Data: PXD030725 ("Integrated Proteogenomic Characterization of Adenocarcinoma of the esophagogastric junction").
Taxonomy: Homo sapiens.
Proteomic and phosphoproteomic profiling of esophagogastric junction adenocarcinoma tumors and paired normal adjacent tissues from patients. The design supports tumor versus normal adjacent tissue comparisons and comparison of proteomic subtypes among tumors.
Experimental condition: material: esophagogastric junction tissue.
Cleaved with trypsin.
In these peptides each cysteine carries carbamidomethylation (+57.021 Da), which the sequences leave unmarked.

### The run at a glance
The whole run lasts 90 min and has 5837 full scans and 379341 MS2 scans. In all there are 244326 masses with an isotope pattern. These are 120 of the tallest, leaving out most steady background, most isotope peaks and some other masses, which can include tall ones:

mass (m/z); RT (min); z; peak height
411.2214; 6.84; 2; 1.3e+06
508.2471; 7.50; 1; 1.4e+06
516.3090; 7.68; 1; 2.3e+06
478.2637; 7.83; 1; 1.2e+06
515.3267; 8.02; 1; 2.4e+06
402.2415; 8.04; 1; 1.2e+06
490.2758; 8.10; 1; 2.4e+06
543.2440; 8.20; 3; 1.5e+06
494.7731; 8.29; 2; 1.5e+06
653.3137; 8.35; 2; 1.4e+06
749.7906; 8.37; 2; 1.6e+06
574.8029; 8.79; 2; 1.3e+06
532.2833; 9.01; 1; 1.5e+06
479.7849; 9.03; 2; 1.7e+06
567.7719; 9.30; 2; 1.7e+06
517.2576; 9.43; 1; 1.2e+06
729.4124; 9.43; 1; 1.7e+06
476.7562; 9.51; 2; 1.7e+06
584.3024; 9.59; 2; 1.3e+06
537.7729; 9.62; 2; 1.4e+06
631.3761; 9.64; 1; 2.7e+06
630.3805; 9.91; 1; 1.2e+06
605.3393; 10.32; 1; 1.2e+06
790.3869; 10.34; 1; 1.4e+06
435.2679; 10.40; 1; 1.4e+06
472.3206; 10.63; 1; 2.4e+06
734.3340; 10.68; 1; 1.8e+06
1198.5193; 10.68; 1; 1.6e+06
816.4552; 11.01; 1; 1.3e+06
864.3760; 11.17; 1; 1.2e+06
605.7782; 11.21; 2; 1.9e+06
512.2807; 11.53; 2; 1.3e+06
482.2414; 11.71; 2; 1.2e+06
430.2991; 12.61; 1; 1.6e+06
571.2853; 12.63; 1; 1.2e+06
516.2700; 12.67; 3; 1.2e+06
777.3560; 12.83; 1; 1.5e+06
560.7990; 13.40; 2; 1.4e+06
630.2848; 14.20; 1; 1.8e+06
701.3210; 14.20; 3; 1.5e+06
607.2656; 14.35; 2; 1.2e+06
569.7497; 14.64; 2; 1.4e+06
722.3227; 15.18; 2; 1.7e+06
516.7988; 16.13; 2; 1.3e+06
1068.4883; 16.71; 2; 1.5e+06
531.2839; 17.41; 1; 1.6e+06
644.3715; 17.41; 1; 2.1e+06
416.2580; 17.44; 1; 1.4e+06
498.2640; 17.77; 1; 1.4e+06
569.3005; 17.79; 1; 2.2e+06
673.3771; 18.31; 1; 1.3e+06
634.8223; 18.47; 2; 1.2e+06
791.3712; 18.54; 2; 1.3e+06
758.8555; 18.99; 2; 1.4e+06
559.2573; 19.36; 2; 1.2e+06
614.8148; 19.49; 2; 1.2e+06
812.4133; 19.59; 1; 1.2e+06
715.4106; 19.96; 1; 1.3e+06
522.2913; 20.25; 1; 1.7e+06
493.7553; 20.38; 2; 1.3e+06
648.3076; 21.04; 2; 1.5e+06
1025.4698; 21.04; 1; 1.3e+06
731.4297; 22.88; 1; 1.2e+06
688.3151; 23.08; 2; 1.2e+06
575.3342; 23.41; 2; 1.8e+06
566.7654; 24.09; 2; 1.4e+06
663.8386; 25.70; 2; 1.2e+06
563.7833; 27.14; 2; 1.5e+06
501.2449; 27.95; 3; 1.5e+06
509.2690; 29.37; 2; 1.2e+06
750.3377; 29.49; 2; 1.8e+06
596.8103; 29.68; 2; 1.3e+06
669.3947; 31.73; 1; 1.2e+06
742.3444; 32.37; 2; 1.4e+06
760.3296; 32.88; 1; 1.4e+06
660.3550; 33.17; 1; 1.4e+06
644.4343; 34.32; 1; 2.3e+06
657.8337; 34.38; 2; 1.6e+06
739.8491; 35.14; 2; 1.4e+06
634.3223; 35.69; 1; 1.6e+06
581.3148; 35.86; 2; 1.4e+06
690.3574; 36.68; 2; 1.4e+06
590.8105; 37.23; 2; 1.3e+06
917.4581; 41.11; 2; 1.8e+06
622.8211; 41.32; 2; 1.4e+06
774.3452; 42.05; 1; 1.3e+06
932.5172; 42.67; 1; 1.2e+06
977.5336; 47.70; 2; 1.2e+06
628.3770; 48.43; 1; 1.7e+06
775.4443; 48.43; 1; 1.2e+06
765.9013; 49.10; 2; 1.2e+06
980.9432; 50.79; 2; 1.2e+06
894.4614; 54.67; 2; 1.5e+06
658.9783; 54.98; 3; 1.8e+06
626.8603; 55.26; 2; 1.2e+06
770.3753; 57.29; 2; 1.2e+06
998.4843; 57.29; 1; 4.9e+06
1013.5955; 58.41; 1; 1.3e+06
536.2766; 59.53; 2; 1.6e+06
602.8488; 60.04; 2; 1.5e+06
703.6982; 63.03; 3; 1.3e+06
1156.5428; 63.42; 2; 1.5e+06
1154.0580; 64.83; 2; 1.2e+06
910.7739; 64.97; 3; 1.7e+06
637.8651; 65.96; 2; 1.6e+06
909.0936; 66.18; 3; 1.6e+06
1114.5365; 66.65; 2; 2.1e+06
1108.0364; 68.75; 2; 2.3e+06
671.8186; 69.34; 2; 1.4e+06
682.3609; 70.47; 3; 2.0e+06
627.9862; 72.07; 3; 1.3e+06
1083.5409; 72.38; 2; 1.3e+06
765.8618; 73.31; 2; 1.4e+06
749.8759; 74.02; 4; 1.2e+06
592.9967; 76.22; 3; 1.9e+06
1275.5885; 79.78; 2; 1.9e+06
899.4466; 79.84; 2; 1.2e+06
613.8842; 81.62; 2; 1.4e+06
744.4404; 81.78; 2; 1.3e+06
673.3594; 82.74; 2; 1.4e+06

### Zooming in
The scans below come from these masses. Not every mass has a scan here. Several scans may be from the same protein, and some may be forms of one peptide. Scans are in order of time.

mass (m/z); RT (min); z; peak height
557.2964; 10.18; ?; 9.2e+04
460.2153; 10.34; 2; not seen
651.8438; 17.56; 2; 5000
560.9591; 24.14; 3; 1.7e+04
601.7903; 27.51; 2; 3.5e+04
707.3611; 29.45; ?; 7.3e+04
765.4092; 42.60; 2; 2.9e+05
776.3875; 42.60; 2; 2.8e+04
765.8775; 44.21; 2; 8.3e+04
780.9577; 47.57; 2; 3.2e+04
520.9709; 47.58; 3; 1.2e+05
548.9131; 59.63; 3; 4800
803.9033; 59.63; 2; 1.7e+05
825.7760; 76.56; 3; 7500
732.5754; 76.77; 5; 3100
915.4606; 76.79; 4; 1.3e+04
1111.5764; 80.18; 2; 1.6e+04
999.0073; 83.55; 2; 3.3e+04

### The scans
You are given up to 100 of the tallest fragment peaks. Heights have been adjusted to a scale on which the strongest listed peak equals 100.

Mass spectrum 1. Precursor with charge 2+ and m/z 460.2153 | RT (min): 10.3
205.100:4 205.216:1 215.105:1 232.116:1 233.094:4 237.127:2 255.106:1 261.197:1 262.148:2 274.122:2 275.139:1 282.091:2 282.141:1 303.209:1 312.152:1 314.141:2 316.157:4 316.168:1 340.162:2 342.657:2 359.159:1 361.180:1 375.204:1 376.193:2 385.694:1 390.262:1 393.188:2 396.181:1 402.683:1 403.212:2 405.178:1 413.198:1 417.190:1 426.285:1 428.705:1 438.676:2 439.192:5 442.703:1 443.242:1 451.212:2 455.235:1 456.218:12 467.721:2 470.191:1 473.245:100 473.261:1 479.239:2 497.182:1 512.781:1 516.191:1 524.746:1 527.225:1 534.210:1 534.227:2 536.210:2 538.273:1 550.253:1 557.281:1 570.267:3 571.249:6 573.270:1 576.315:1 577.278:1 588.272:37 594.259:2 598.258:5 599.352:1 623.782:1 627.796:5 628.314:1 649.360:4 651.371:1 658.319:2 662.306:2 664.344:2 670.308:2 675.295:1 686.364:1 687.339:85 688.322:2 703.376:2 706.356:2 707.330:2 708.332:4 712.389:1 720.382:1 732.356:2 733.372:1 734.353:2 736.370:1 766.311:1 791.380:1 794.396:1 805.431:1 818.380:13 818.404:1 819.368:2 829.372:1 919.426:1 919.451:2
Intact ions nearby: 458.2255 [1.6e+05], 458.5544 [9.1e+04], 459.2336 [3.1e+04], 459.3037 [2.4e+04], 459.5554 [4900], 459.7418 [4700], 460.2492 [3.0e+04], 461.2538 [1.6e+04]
Annotation: y4 = 473.245, y6 = 687.339, y5 = 588.272, y7 = 818.380, y4-17 = 456.218, y5-17 = 571.249, b2 = 233.094, a2 = 205.100, y5-18 = 570.267, y2 = 262.148, y4(2+) = 237.127, y6-17 = 670.308, y3 = 376.193, parent-18(2+) = 451.212, internal-VDP = 312.152, parent = 919.426, y4-18 = 455.235
Top hit: TMVDPNSR - 99%

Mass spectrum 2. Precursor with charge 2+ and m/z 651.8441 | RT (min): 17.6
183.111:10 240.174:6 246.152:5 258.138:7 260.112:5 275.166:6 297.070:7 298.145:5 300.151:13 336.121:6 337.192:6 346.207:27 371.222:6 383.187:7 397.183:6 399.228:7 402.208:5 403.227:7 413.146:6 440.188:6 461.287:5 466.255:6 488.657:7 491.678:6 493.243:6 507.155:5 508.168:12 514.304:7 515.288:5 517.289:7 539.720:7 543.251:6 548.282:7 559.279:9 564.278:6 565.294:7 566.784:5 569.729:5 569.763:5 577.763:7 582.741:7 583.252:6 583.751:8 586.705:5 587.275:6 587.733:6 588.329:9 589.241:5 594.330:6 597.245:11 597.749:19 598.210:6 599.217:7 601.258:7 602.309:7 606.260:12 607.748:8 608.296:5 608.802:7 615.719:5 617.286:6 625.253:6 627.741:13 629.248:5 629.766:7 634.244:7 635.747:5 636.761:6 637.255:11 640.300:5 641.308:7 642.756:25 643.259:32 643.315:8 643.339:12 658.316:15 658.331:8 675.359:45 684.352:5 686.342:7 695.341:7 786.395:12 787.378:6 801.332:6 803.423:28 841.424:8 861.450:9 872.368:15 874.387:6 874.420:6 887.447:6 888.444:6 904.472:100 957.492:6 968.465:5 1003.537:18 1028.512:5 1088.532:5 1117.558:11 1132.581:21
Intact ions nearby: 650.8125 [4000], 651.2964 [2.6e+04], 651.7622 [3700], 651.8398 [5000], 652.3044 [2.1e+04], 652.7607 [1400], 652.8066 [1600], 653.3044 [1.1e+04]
Annotation: y8 = 904.472, y6 = 675.359, y7 = 803.423, y3 = 346.207, y10 = 1132.581, y9 = 1003.537, b3 = 300.151, y7-17 = 786.395, parent-17(2+) = 643.339, y5 = 588.329, y6-17 = 658.331, y11(2+) = 602.309, b4 = 399.228, y8-17 M+1 = 888.444, y2 = 275.166, b9 = 957.492, y8-17 = 887.447, b10 = 1028.512
Top hit: VAEVTQSEIAQK - 99%

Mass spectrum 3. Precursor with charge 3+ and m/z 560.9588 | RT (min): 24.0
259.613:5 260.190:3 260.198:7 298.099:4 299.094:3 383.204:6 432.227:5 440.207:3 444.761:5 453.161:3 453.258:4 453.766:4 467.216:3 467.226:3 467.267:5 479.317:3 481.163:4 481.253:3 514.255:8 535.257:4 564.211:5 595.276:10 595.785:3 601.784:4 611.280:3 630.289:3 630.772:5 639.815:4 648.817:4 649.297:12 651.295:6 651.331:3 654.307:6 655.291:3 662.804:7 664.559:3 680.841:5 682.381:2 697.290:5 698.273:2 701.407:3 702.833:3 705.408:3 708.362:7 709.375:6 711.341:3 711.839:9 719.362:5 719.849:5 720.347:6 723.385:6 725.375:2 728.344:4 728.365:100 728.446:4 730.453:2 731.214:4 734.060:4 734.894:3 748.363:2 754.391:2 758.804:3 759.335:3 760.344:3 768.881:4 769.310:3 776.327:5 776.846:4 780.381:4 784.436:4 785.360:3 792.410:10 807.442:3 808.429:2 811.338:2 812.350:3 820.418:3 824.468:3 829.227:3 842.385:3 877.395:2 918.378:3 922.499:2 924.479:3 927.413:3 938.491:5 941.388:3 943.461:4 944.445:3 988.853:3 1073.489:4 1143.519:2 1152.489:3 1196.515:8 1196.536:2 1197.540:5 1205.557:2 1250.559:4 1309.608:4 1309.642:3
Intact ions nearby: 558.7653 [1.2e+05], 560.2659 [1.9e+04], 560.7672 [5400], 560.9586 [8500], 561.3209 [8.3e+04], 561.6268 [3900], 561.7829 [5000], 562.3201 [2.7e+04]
Annotation: y12(2+) = 728.365, y5 = 649.297, y13(2+) = 792.410, y2 = 260.198, internal-PRPEDI = 708.362, internal-RPE = 383.204, y12-17(2+) M+1 = 720.347, y4-17(2+) = 259.613, y12-17(2+) = 719.849, b8(2+) = 467.267, y12-18(2+) = 719.362, y10(2+) = 601.784, y4 = 535.257, b12(2+) = 711.341, b12-17(2+) = 702.833, b7 = 820.418, b6 = 705.408, b4 = 479.317, y6 = 748.363
Top hit: PKPRPEDIVNCDLK - 99%

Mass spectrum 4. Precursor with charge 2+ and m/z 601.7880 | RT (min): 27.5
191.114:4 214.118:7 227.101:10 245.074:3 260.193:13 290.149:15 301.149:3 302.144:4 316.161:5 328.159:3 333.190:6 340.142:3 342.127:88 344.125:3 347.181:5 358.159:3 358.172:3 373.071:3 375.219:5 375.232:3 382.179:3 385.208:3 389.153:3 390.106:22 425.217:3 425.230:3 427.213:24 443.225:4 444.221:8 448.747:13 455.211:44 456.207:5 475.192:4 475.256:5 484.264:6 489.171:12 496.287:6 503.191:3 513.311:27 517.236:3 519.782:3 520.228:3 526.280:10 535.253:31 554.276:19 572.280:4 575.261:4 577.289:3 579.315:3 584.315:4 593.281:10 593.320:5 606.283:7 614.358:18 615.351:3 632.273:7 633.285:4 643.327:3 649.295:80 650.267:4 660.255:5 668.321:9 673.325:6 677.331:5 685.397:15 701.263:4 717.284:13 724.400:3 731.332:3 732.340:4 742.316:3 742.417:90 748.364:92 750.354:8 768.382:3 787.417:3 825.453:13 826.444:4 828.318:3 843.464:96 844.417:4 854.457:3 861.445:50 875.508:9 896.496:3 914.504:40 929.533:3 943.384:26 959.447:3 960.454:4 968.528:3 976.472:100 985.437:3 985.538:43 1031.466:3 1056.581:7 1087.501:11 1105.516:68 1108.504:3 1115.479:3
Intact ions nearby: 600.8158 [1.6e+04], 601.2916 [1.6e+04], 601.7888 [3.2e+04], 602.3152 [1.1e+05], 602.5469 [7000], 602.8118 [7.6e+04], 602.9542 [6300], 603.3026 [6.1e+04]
Compared with scan 3, this peptide measures about 478.29 Da lighter. Recurring here: scan 3's y2, y4, y5 and y6. Shifted by that mass: that scan's b7 to 342.127 (b3 here).
Annotation: y8 = 976.472, y6 = 748.364, b3 = 342.127, y5 = 649.295, y9 = 1105.516, y7 = 861.445, b4 = 455.211, y4 = 535.253, b8 = 943.384, internal-NCD = 390.106, b5 = 554.276, y2 = 260.193, internal-VNCD = 489.171, y9-18 = 1087.501, b2 = 227.101, parent-17(2+) = 593.281, b6 = 668.321, internal-VN = 214.118, y5-17 = 632.273, y3 = 375.219, y7-17 = 844.417, y8-17 M+1 = 960.454, y8-17 = 959.447, internal-NCDL = 503.191, y6-17 = 731.332, internal-ED = 245.074, y4-18 = 517.236, internal-EDI = 358.159
Top hit: PEDIVNCDLK - 99%

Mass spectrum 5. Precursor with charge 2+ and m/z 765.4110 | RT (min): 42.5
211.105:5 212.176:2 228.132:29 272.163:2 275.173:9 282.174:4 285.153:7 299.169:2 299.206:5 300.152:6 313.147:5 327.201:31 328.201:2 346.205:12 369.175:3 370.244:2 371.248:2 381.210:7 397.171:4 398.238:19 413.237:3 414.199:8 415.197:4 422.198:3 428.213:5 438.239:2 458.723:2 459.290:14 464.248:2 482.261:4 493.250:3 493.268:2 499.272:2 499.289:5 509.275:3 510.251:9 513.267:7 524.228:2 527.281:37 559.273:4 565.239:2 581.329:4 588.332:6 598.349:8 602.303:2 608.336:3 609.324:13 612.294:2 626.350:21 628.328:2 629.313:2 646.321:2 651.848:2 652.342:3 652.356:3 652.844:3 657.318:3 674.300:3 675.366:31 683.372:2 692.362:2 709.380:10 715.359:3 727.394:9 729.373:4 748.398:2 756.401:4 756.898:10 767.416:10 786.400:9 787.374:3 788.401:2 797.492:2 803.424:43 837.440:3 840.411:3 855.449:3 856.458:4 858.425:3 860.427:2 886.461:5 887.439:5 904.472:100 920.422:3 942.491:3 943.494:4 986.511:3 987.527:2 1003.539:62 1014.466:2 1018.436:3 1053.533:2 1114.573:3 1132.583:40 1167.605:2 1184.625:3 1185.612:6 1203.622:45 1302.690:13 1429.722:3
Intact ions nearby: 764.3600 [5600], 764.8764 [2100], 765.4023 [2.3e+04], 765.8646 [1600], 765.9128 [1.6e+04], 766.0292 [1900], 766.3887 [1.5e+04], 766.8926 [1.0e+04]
Relative to scan 2, this peptide measures about 227.13 Da heavier. The peaks in common include that scan's y3, y5, y6, y7, y8, y9, y10 and y11(2+). Moved by the same mass: that scan's b3 to 527.281 (b5 here), b4 to 626.350 (b6 here), b9 to 1184.625 (b11 here).
Annotation: y8 = 904.472, y9 = 1003.539, y11 = 1203.622, y7 = 803.424, y10 = 1132.583, b5 = 527.281, b3 = 327.201, y6 = 675.366, b2 = 228.132, b6 = 626.350, b4 = 398.238, y4 = 459.290, y12 = 1302.690, b6-17 = 609.324, y3 = 346.205, parent-17(2+) = 756.898, b7-18 = 709.380, b7 = 727.394, b5-17 = 510.251, y7-17 = 786.400, y2 = 275.173, internal-NVAE = 414.199, internal-NVA = 285.153, b4-17 = 381.210, y11-18 = 1185.612, internal-VAE = 300.152, y5 = 588.332, a3 = 299.206, b2-17 = 211.105, a5 = 499.289, y8-18 = 886.461, y8-17 = 887.439, parent-18(2+) = 756.401, b8 = 855.449, y10-18 = 1114.573, b9 = 942.491, b8-18 = 837.440, b11 = 1184.625, b5-18 = 509.275, b6-18 = 608.336, y9-17 = 986.511, y11(2+) = 602.303, y12(2+) = 651.848, a4 = 370.244, b10-18 = 1053.533, y9-18(2+) = 493.268
Top hit: LNVAEVTQSEIAQK - 99%

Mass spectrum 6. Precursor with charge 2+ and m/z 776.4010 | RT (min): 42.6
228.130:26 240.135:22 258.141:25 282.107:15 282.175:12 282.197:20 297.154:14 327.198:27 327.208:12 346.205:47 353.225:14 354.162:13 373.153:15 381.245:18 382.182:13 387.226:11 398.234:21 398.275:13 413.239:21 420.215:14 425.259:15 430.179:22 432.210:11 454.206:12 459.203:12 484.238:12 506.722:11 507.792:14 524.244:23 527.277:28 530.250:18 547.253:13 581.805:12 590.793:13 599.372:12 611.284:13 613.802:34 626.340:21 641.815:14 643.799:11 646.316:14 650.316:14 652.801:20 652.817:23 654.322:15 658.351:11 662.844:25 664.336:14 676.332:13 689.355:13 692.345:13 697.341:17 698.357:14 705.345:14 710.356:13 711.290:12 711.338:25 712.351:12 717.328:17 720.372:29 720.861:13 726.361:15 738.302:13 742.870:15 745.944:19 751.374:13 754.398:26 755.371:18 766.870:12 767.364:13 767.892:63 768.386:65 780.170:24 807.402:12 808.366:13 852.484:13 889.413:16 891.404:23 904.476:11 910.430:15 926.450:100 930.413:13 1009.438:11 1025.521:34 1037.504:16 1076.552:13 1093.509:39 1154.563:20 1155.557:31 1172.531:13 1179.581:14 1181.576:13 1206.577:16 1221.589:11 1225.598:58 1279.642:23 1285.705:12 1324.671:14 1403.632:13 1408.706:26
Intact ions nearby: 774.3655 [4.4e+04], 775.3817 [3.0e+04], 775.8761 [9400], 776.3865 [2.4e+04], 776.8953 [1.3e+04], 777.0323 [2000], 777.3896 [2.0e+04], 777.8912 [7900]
Relative to scan 5, this peptide measures about 21.98 Da heavier. The peaks in common include that scan's b2, b3, b4, b5, b6 and y3. Shifted by that mass: that scan's y6 to 697.341, y8 to 926.450, y9 to 1025.521, y10 to 1154.563, y11 to 1225.598.
Annotation: y8 = 926.450, parent-17(2+) = 767.892, y11 = 1225.598, y3 = 346.205, b10 = 1093.509, y9 = 1025.521, b5 = 527.277, b3 = 327.198, b2 = 228.130, y12(2+) = 662.844, y13-17(2+) = 711.338, y2-17 = 258.141, b4 = 398.234, b6 = 626.340, y10 = 1154.563, y6 = 697.341, b11 = 1206.577, y12-17(2+) = 654.322, y12 = 1324.671, b7-17 = 710.356, y7-17 = 808.366, y7-18 = 807.402
Top hit: LNVAEVTQSEIAQK with a sodium ion in place of a proton (+21.982 Da); the site is not settled - 90%

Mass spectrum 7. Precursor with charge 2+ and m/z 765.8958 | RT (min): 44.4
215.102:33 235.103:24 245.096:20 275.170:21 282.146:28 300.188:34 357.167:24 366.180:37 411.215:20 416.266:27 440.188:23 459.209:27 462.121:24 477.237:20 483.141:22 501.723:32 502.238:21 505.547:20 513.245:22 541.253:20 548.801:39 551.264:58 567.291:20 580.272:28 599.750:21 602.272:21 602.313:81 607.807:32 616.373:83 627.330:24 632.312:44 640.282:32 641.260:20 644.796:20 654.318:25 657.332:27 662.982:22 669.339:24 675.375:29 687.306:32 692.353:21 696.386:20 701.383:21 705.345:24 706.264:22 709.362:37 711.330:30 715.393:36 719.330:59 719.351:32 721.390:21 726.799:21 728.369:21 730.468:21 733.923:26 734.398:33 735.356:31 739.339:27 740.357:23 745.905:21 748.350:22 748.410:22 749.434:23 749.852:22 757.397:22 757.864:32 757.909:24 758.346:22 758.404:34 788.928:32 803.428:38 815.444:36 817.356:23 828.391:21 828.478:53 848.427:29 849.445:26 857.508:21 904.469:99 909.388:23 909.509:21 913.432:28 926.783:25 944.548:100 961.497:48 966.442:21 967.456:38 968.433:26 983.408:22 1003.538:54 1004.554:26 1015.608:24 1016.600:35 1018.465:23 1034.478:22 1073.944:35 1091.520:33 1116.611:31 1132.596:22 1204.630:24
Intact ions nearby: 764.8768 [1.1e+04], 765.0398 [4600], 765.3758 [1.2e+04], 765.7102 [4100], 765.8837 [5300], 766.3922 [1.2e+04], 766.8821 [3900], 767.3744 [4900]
Against scan 5, the neutral mass is about 0.97 Da heavier. The peaks in common include scan 5's y2, y6, y7, y8, y9, y10 and y11(2+). Shifted by that mass: that scan's b6 to 627.330, b7 to 728.369.
Annotation: y8 = 904.469, y11(2+) = 602.313, y9 = 1003.538, y7 = 803.428, y13(2+) = 709.362, a3 = 300.188, y6 = 675.375, b6 = 627.330, parent-17(2+) = 757.397, y10 = 1132.596, b7 = 728.369, y2 = 275.170
Top hit: LN[Deamidated]VAEVTQSEIAQK - 98%

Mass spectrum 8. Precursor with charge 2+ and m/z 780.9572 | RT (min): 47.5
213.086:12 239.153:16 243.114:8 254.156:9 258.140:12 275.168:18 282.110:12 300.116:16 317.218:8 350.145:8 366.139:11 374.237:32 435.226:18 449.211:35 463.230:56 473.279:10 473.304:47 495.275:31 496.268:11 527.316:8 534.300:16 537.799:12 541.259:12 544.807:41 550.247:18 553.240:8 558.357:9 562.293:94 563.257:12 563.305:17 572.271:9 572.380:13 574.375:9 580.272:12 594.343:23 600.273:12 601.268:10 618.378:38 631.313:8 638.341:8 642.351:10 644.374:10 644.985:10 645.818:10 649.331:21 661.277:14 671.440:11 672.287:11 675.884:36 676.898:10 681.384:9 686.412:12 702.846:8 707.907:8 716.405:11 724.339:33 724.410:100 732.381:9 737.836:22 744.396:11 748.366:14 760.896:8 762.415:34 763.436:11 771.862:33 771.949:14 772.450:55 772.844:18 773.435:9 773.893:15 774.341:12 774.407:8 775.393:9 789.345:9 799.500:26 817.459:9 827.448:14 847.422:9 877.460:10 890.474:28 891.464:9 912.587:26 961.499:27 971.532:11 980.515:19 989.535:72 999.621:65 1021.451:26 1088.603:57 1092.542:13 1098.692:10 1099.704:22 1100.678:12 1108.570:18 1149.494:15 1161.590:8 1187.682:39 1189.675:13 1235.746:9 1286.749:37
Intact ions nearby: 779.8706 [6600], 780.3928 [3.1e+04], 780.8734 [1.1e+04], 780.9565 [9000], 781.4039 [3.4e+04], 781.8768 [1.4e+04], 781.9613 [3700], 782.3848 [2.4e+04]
Annotation: y13(2+) = 724.410, b5 = 562.293, b9 = 989.535, y9 = 999.621, b10 = 1088.603, b4 = 463.230, parent-17(2+) = 772.450, y4 = 473.304, b10(2+) = 544.807, b11 = 1187.682, y11(2+) = 618.378, b12 = 1286.749, y12(2+) = 675.884, internal-PDHV = 449.211, b7 = 762.415, y3 = 374.237, b9(2+) = 495.275, b8 = 890.474, y7 = 799.500, y8 = 912.587, b11(2+) = 594.343, b6 = 649.331, y2 = 275.168, a5 = 534.300, parent-18(2+) = 771.949, y5 = 572.380, internal-PD = 213.086, b7-18 = 744.396, b9-18 = 971.532, y6 = 671.440, y10 = 1098.692, y11 = 1235.746, b13(2+) = 707.907, internal-PDH = 350.145, b6-18 = 631.313
Top hit: LPDHVSIQVVVVQK - 99%
Likely co-fragmented peptide: LPEEMGLLQGSSGDK (2+, m/z 780.88): y6 = 550.247, b5 = 600.273, y10 = 961.499, y11 = 1092.542

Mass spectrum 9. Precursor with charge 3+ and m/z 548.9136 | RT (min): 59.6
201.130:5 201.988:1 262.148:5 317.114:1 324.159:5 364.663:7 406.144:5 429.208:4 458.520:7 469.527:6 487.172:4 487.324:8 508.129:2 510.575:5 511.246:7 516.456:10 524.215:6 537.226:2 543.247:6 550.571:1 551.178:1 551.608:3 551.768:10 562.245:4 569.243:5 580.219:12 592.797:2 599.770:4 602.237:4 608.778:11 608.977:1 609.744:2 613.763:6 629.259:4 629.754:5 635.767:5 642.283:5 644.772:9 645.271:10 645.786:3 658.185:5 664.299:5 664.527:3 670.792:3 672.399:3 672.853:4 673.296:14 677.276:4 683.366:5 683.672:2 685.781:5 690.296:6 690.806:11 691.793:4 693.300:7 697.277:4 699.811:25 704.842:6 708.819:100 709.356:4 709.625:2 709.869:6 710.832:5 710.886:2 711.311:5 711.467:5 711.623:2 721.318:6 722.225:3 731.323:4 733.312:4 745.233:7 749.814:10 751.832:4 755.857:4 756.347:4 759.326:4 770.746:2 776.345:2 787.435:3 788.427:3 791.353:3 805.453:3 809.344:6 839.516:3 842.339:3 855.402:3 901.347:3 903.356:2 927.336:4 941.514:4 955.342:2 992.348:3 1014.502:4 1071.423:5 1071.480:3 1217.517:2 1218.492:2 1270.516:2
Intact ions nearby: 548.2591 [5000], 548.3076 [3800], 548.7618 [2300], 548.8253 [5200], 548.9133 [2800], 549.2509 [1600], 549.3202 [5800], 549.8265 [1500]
Annotation: nothing assigned
Top hit: no peptide assigned

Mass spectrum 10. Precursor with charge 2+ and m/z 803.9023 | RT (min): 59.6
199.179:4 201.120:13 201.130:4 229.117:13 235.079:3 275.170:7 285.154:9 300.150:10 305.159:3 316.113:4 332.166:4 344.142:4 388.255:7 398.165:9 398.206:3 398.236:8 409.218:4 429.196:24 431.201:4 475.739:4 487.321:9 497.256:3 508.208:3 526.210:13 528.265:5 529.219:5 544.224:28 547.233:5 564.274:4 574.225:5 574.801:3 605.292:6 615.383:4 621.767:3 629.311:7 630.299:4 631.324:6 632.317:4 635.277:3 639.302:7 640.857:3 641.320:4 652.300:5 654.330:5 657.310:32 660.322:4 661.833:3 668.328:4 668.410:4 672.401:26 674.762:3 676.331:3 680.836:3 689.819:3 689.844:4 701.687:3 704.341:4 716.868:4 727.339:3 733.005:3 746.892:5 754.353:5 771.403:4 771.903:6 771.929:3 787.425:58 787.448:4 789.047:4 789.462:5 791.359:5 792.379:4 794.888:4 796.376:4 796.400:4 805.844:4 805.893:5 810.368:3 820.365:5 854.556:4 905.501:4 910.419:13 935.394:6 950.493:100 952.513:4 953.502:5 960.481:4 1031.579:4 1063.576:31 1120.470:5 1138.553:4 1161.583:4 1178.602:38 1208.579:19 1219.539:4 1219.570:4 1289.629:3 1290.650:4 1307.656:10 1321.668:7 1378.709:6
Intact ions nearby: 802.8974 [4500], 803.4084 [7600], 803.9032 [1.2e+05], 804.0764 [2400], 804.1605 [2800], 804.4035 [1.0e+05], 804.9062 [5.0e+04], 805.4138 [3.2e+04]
Annotation: y8 = 950.493, y7 = 787.425, y10 = 1178.602, b6 = 657.310, y9 = 1063.576, b5 = 544.224, y6 = 672.401, b4 = 429.196, a2 = 201.120, b5-18 = 526.210, b2 = 229.117, b3 = 300.150, y11 = 1307.656, y4 = 487.321, internal-GQV = 285.154, internal-GQVL = 398.236, a6 = 629.311, b6-18 = 639.302, y2 = 275.170, y3 = 388.255, b8 = 935.394, b7 = 820.365, y11(2+) = 654.330, b10 = 1120.470, b11 = 1219.539, y12(2+) = 689.844, y10-17 = 1161.583, parent-18(2+) = 794.888, y5 = 615.383, a7 = 792.379, internal-AED = 316.113, y11-18 = 1289.629, y12-18(2+) = 680.836
Top hit: DLAEDLYDGQVLQK - 99%

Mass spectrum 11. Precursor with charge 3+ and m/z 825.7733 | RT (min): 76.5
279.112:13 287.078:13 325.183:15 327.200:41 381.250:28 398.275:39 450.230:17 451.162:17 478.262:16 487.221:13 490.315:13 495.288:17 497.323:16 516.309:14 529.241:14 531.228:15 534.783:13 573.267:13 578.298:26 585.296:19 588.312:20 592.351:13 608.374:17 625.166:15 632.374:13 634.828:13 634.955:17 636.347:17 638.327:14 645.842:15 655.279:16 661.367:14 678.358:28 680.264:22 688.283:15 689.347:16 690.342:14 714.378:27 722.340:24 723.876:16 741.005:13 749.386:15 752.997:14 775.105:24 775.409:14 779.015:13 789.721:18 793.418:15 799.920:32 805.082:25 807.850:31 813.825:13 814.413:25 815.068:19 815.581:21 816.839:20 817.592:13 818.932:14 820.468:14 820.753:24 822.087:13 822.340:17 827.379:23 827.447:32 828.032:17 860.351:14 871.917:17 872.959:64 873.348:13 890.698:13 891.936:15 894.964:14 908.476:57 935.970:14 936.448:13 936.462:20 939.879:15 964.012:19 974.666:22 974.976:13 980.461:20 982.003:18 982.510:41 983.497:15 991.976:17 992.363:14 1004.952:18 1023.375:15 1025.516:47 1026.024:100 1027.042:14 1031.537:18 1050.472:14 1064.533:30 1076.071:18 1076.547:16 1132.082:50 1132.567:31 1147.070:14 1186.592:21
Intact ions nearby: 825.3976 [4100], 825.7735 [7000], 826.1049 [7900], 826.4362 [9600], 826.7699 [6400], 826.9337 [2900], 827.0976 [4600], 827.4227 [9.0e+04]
Annotation: y18(2+) M+1 = 1026.024, y15(2+) = 872.959, y16(2+) = 908.476, y20(2+) = 1132.082, y18(2+) = 1025.516, b3 = 327.200, y17(2+) M+1 = 982.510, y12(2+) = 678.358, b7-17 = 714.378, y17(2+) = 982.003, b5-18 = 495.288, y4 = 497.323
Top hit: VLNVSFAFELMQDGGLEKPKPR - 90%

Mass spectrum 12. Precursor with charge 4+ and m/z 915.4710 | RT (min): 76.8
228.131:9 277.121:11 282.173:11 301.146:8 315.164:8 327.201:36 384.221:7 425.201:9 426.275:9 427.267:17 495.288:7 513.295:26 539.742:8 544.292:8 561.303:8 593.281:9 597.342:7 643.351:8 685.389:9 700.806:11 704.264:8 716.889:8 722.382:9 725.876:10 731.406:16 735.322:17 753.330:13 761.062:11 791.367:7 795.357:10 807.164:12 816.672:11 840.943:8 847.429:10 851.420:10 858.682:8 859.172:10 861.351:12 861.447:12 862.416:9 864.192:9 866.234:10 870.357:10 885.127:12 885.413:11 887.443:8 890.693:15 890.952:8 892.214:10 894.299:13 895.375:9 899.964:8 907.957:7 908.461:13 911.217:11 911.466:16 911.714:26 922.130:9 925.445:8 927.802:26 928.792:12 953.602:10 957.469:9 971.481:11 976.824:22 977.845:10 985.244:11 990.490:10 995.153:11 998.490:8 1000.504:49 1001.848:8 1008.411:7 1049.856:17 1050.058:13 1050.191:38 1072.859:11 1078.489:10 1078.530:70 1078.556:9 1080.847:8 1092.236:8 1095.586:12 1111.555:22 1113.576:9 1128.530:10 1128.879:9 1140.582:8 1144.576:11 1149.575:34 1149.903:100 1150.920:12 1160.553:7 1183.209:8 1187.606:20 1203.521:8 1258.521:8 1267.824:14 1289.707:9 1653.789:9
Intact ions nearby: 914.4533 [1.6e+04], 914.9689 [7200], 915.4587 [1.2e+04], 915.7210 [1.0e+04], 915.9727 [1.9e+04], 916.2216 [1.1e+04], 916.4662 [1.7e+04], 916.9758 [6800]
Annotation: y30(3+) M+1 = 1149.903, y28(3+) = 1078.530, y26(3+) = 1000.504, b3 = 327.201, y30(3+) = 1149.575, parent-17(4+) M+2 = 911.714, b5 = 513.295, y24(3+) = 927.802, y29(3+) = 1111.555, y25(3+) = 976.824, parent-17(4+) M+1 = 911.466, b7 = 731.406, y7 = 861.447, parent-17(4+) = 911.217, b9-17 = 990.490, y19(3+) = 722.382, b4 = 426.275, y10-17(2+) = 593.281, b6-17 = 643.351, y14(2+) = 840.943, y20(2+) = 1140.582, b5-18 = 495.288
Top hit: VLNVSFAFELMQDGGLEKPKPRPEDIVNCDLK - 90%

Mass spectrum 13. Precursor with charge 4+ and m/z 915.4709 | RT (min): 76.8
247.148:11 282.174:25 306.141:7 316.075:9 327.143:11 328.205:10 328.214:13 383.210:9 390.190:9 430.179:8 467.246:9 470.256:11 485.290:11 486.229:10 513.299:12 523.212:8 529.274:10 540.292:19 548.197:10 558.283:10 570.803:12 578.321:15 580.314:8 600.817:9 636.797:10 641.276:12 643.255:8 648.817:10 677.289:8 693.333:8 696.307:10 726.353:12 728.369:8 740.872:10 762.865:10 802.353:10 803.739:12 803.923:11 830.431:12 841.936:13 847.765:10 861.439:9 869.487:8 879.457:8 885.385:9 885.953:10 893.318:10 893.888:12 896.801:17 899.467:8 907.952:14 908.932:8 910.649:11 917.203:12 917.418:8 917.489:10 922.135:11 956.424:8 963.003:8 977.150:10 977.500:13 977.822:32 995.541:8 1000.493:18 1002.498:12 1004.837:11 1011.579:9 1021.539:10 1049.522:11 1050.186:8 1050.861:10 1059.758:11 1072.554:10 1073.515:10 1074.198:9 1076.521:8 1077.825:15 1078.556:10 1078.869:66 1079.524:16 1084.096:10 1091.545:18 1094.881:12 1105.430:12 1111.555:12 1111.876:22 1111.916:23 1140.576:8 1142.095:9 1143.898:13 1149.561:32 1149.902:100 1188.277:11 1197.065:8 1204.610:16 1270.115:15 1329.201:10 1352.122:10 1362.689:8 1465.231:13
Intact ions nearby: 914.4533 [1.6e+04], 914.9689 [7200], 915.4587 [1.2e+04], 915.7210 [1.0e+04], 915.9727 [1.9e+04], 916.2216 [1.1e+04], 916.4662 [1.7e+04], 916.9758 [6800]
The same precursor as scan 12 and at about the same time. Shared peaks include that scan's b5, y7, y20(2+), y26(3+), y29(3+) and y30(3+).
Annotation: y30(3+) M+1 = 1149.902, y30(3+) = 1149.561, y26(3+) = 1000.493, y21(2+) = 1204.610, y22(2+) = 1270.115, y29(3+) = 1111.555, b5 = 513.299, y27(3+) = 1049.522, b21-18(2+) = 1142.095, y7 = 861.439, b12-17 = 1362.689, y12(2+) = 728.369, y20(2+) = 1140.576
Top hit: VLNVSFAFELMQDGGLEKPKPRPEDIVNCDLK - 90%

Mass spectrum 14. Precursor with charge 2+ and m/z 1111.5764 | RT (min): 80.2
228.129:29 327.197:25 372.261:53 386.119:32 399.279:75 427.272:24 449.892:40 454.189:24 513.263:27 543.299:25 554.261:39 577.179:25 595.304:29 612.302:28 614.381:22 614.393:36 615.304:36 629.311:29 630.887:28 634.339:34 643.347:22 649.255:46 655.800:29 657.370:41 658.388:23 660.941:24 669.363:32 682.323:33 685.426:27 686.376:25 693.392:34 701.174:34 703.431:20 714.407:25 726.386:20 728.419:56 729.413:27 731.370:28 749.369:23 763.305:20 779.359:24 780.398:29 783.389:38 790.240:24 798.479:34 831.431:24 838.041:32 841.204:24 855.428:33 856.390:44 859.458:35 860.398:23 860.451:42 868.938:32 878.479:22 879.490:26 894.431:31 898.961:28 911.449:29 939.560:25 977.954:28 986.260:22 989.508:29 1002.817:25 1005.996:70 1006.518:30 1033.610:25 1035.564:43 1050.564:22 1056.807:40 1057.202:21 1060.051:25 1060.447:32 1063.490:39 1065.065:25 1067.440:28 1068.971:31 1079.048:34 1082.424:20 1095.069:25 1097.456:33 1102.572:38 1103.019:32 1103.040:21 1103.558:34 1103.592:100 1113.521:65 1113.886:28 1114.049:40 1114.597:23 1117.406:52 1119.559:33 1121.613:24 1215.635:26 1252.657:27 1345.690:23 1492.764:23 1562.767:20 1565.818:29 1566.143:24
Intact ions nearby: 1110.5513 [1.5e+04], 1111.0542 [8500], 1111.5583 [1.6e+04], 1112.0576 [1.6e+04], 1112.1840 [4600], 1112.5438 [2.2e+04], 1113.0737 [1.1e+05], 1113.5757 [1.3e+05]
Annotation: b10-17 = 1103.592, y7 = 728.419, y3 = 372.261, b8-18 = 860.451, y10 = 1102.572, y5 = 614.393, y15(2+) = 855.428, b9-18 = 989.508, y16(2+) = 898.961, y11 = 1215.635, b3 = 327.197, b6-17 = 643.347, b8 = 878.479, y14 = 1562.767
Top hit: VLNVSFAFELMQDGGLEKPK - 99%

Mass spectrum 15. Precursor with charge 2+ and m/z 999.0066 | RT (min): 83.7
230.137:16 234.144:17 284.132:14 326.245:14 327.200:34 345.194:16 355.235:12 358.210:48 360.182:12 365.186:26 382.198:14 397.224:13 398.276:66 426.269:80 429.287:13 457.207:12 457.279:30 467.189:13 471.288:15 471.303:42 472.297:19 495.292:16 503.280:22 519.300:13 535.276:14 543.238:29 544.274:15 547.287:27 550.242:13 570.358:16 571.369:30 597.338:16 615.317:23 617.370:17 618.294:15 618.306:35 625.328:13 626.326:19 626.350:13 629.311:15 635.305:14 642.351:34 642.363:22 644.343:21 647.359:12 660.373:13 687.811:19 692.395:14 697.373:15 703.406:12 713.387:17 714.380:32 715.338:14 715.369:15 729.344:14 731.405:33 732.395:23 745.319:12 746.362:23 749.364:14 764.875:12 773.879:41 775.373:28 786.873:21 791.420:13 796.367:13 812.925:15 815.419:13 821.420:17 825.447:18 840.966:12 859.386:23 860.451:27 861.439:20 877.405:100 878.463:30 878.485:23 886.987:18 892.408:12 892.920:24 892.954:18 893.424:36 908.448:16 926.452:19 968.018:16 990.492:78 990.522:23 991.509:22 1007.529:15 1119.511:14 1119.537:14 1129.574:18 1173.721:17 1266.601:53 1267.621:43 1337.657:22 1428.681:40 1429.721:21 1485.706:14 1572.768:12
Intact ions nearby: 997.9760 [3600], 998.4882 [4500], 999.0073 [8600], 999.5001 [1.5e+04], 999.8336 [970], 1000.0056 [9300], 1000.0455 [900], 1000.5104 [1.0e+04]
Against scan 14, the neutral mass is about 225.14 Da lighter. Recurring here: that scan's b3 and b8. Shifted by that mass: scan 14's y7 to 503.280 (y5 here), y11 to 990.492 (y9 here), y14 to 1337.657 (y12 here).
Annotation: y8 = 877.405, b4 = 426.269, y9 = 990.492, a4 = 398.276, y11 = 1266.601, y16(2+) M+1 = 893.424, y6 = 618.306, b3 = 327.200, b7 = 731.405, b7-17 = 714.380, b8-18 = 860.451, y16(2+) = 892.920, y7 = 746.362, y8-18 = 859.386, b8 = 878.485, b6-18 = 642.363, y12 = 1337.657, y5 = 503.280, b8-17 = 861.439, b7-18 = 713.387, b5-18 = 495.292, b9 = 1007.529, y10 = 1119.537, y7-17 = 729.344, b6 = 660.373, a7 = 703.406
Top hit: VLNVSFAFELMQDGGLEK - 99%

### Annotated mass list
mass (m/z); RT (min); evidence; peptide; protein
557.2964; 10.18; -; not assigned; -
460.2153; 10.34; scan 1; TMVDPNSR; PARVA
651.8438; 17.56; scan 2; VAEVTQSEIAQK; PARVA
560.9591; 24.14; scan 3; PKPRPEDIVNCDLK; PARVA
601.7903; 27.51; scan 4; PEDIVNCDLK; PARVA
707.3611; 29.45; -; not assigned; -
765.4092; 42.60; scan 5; LNVAEVTQSEIAQK; PARVA
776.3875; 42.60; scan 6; LNVAEVTQSEIAQK and a sodium ion in place of a proton (+21.982 Da), position not fixed by the fragments; PARVA
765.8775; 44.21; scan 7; LN[Deamidated]VAEVTQSEIAQK; PARVA
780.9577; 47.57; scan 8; LPDHVSIQVVVVQK; PARVA
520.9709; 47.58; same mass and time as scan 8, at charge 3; LPDHVSIQVVVVQK; PARVA
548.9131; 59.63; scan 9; not assigned; -
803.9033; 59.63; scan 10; DLAEDLYDGQVLQK; PARVA
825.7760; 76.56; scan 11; VLNVSFAFELMQDGGLEKPKPR; PARVA
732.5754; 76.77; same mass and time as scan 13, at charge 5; VLNVSFAFELMQDGGLEKPKPRPEDIVNCDLK; PARVA
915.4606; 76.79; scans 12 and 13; VLNVSFAFELMQDGGLEKPKPRPEDIVNCDLK; PARVA
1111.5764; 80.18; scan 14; VLNVSFAFELMQDGGLEKPK; PARVA
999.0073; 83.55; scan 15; VLNVSFAFELMQDGGLEK; PARVA

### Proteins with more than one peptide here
- Scans 1, 2, 3, 4, 5, 6, 7, 8, 10, 11, 12, 13, 14 and 15: 11 peptides of Alpha-parvin (PARVA, Q9NVD7). These scans cover residues 82-89, 118-131, 141-154, 207-220 and 324-355 of its 372 residues.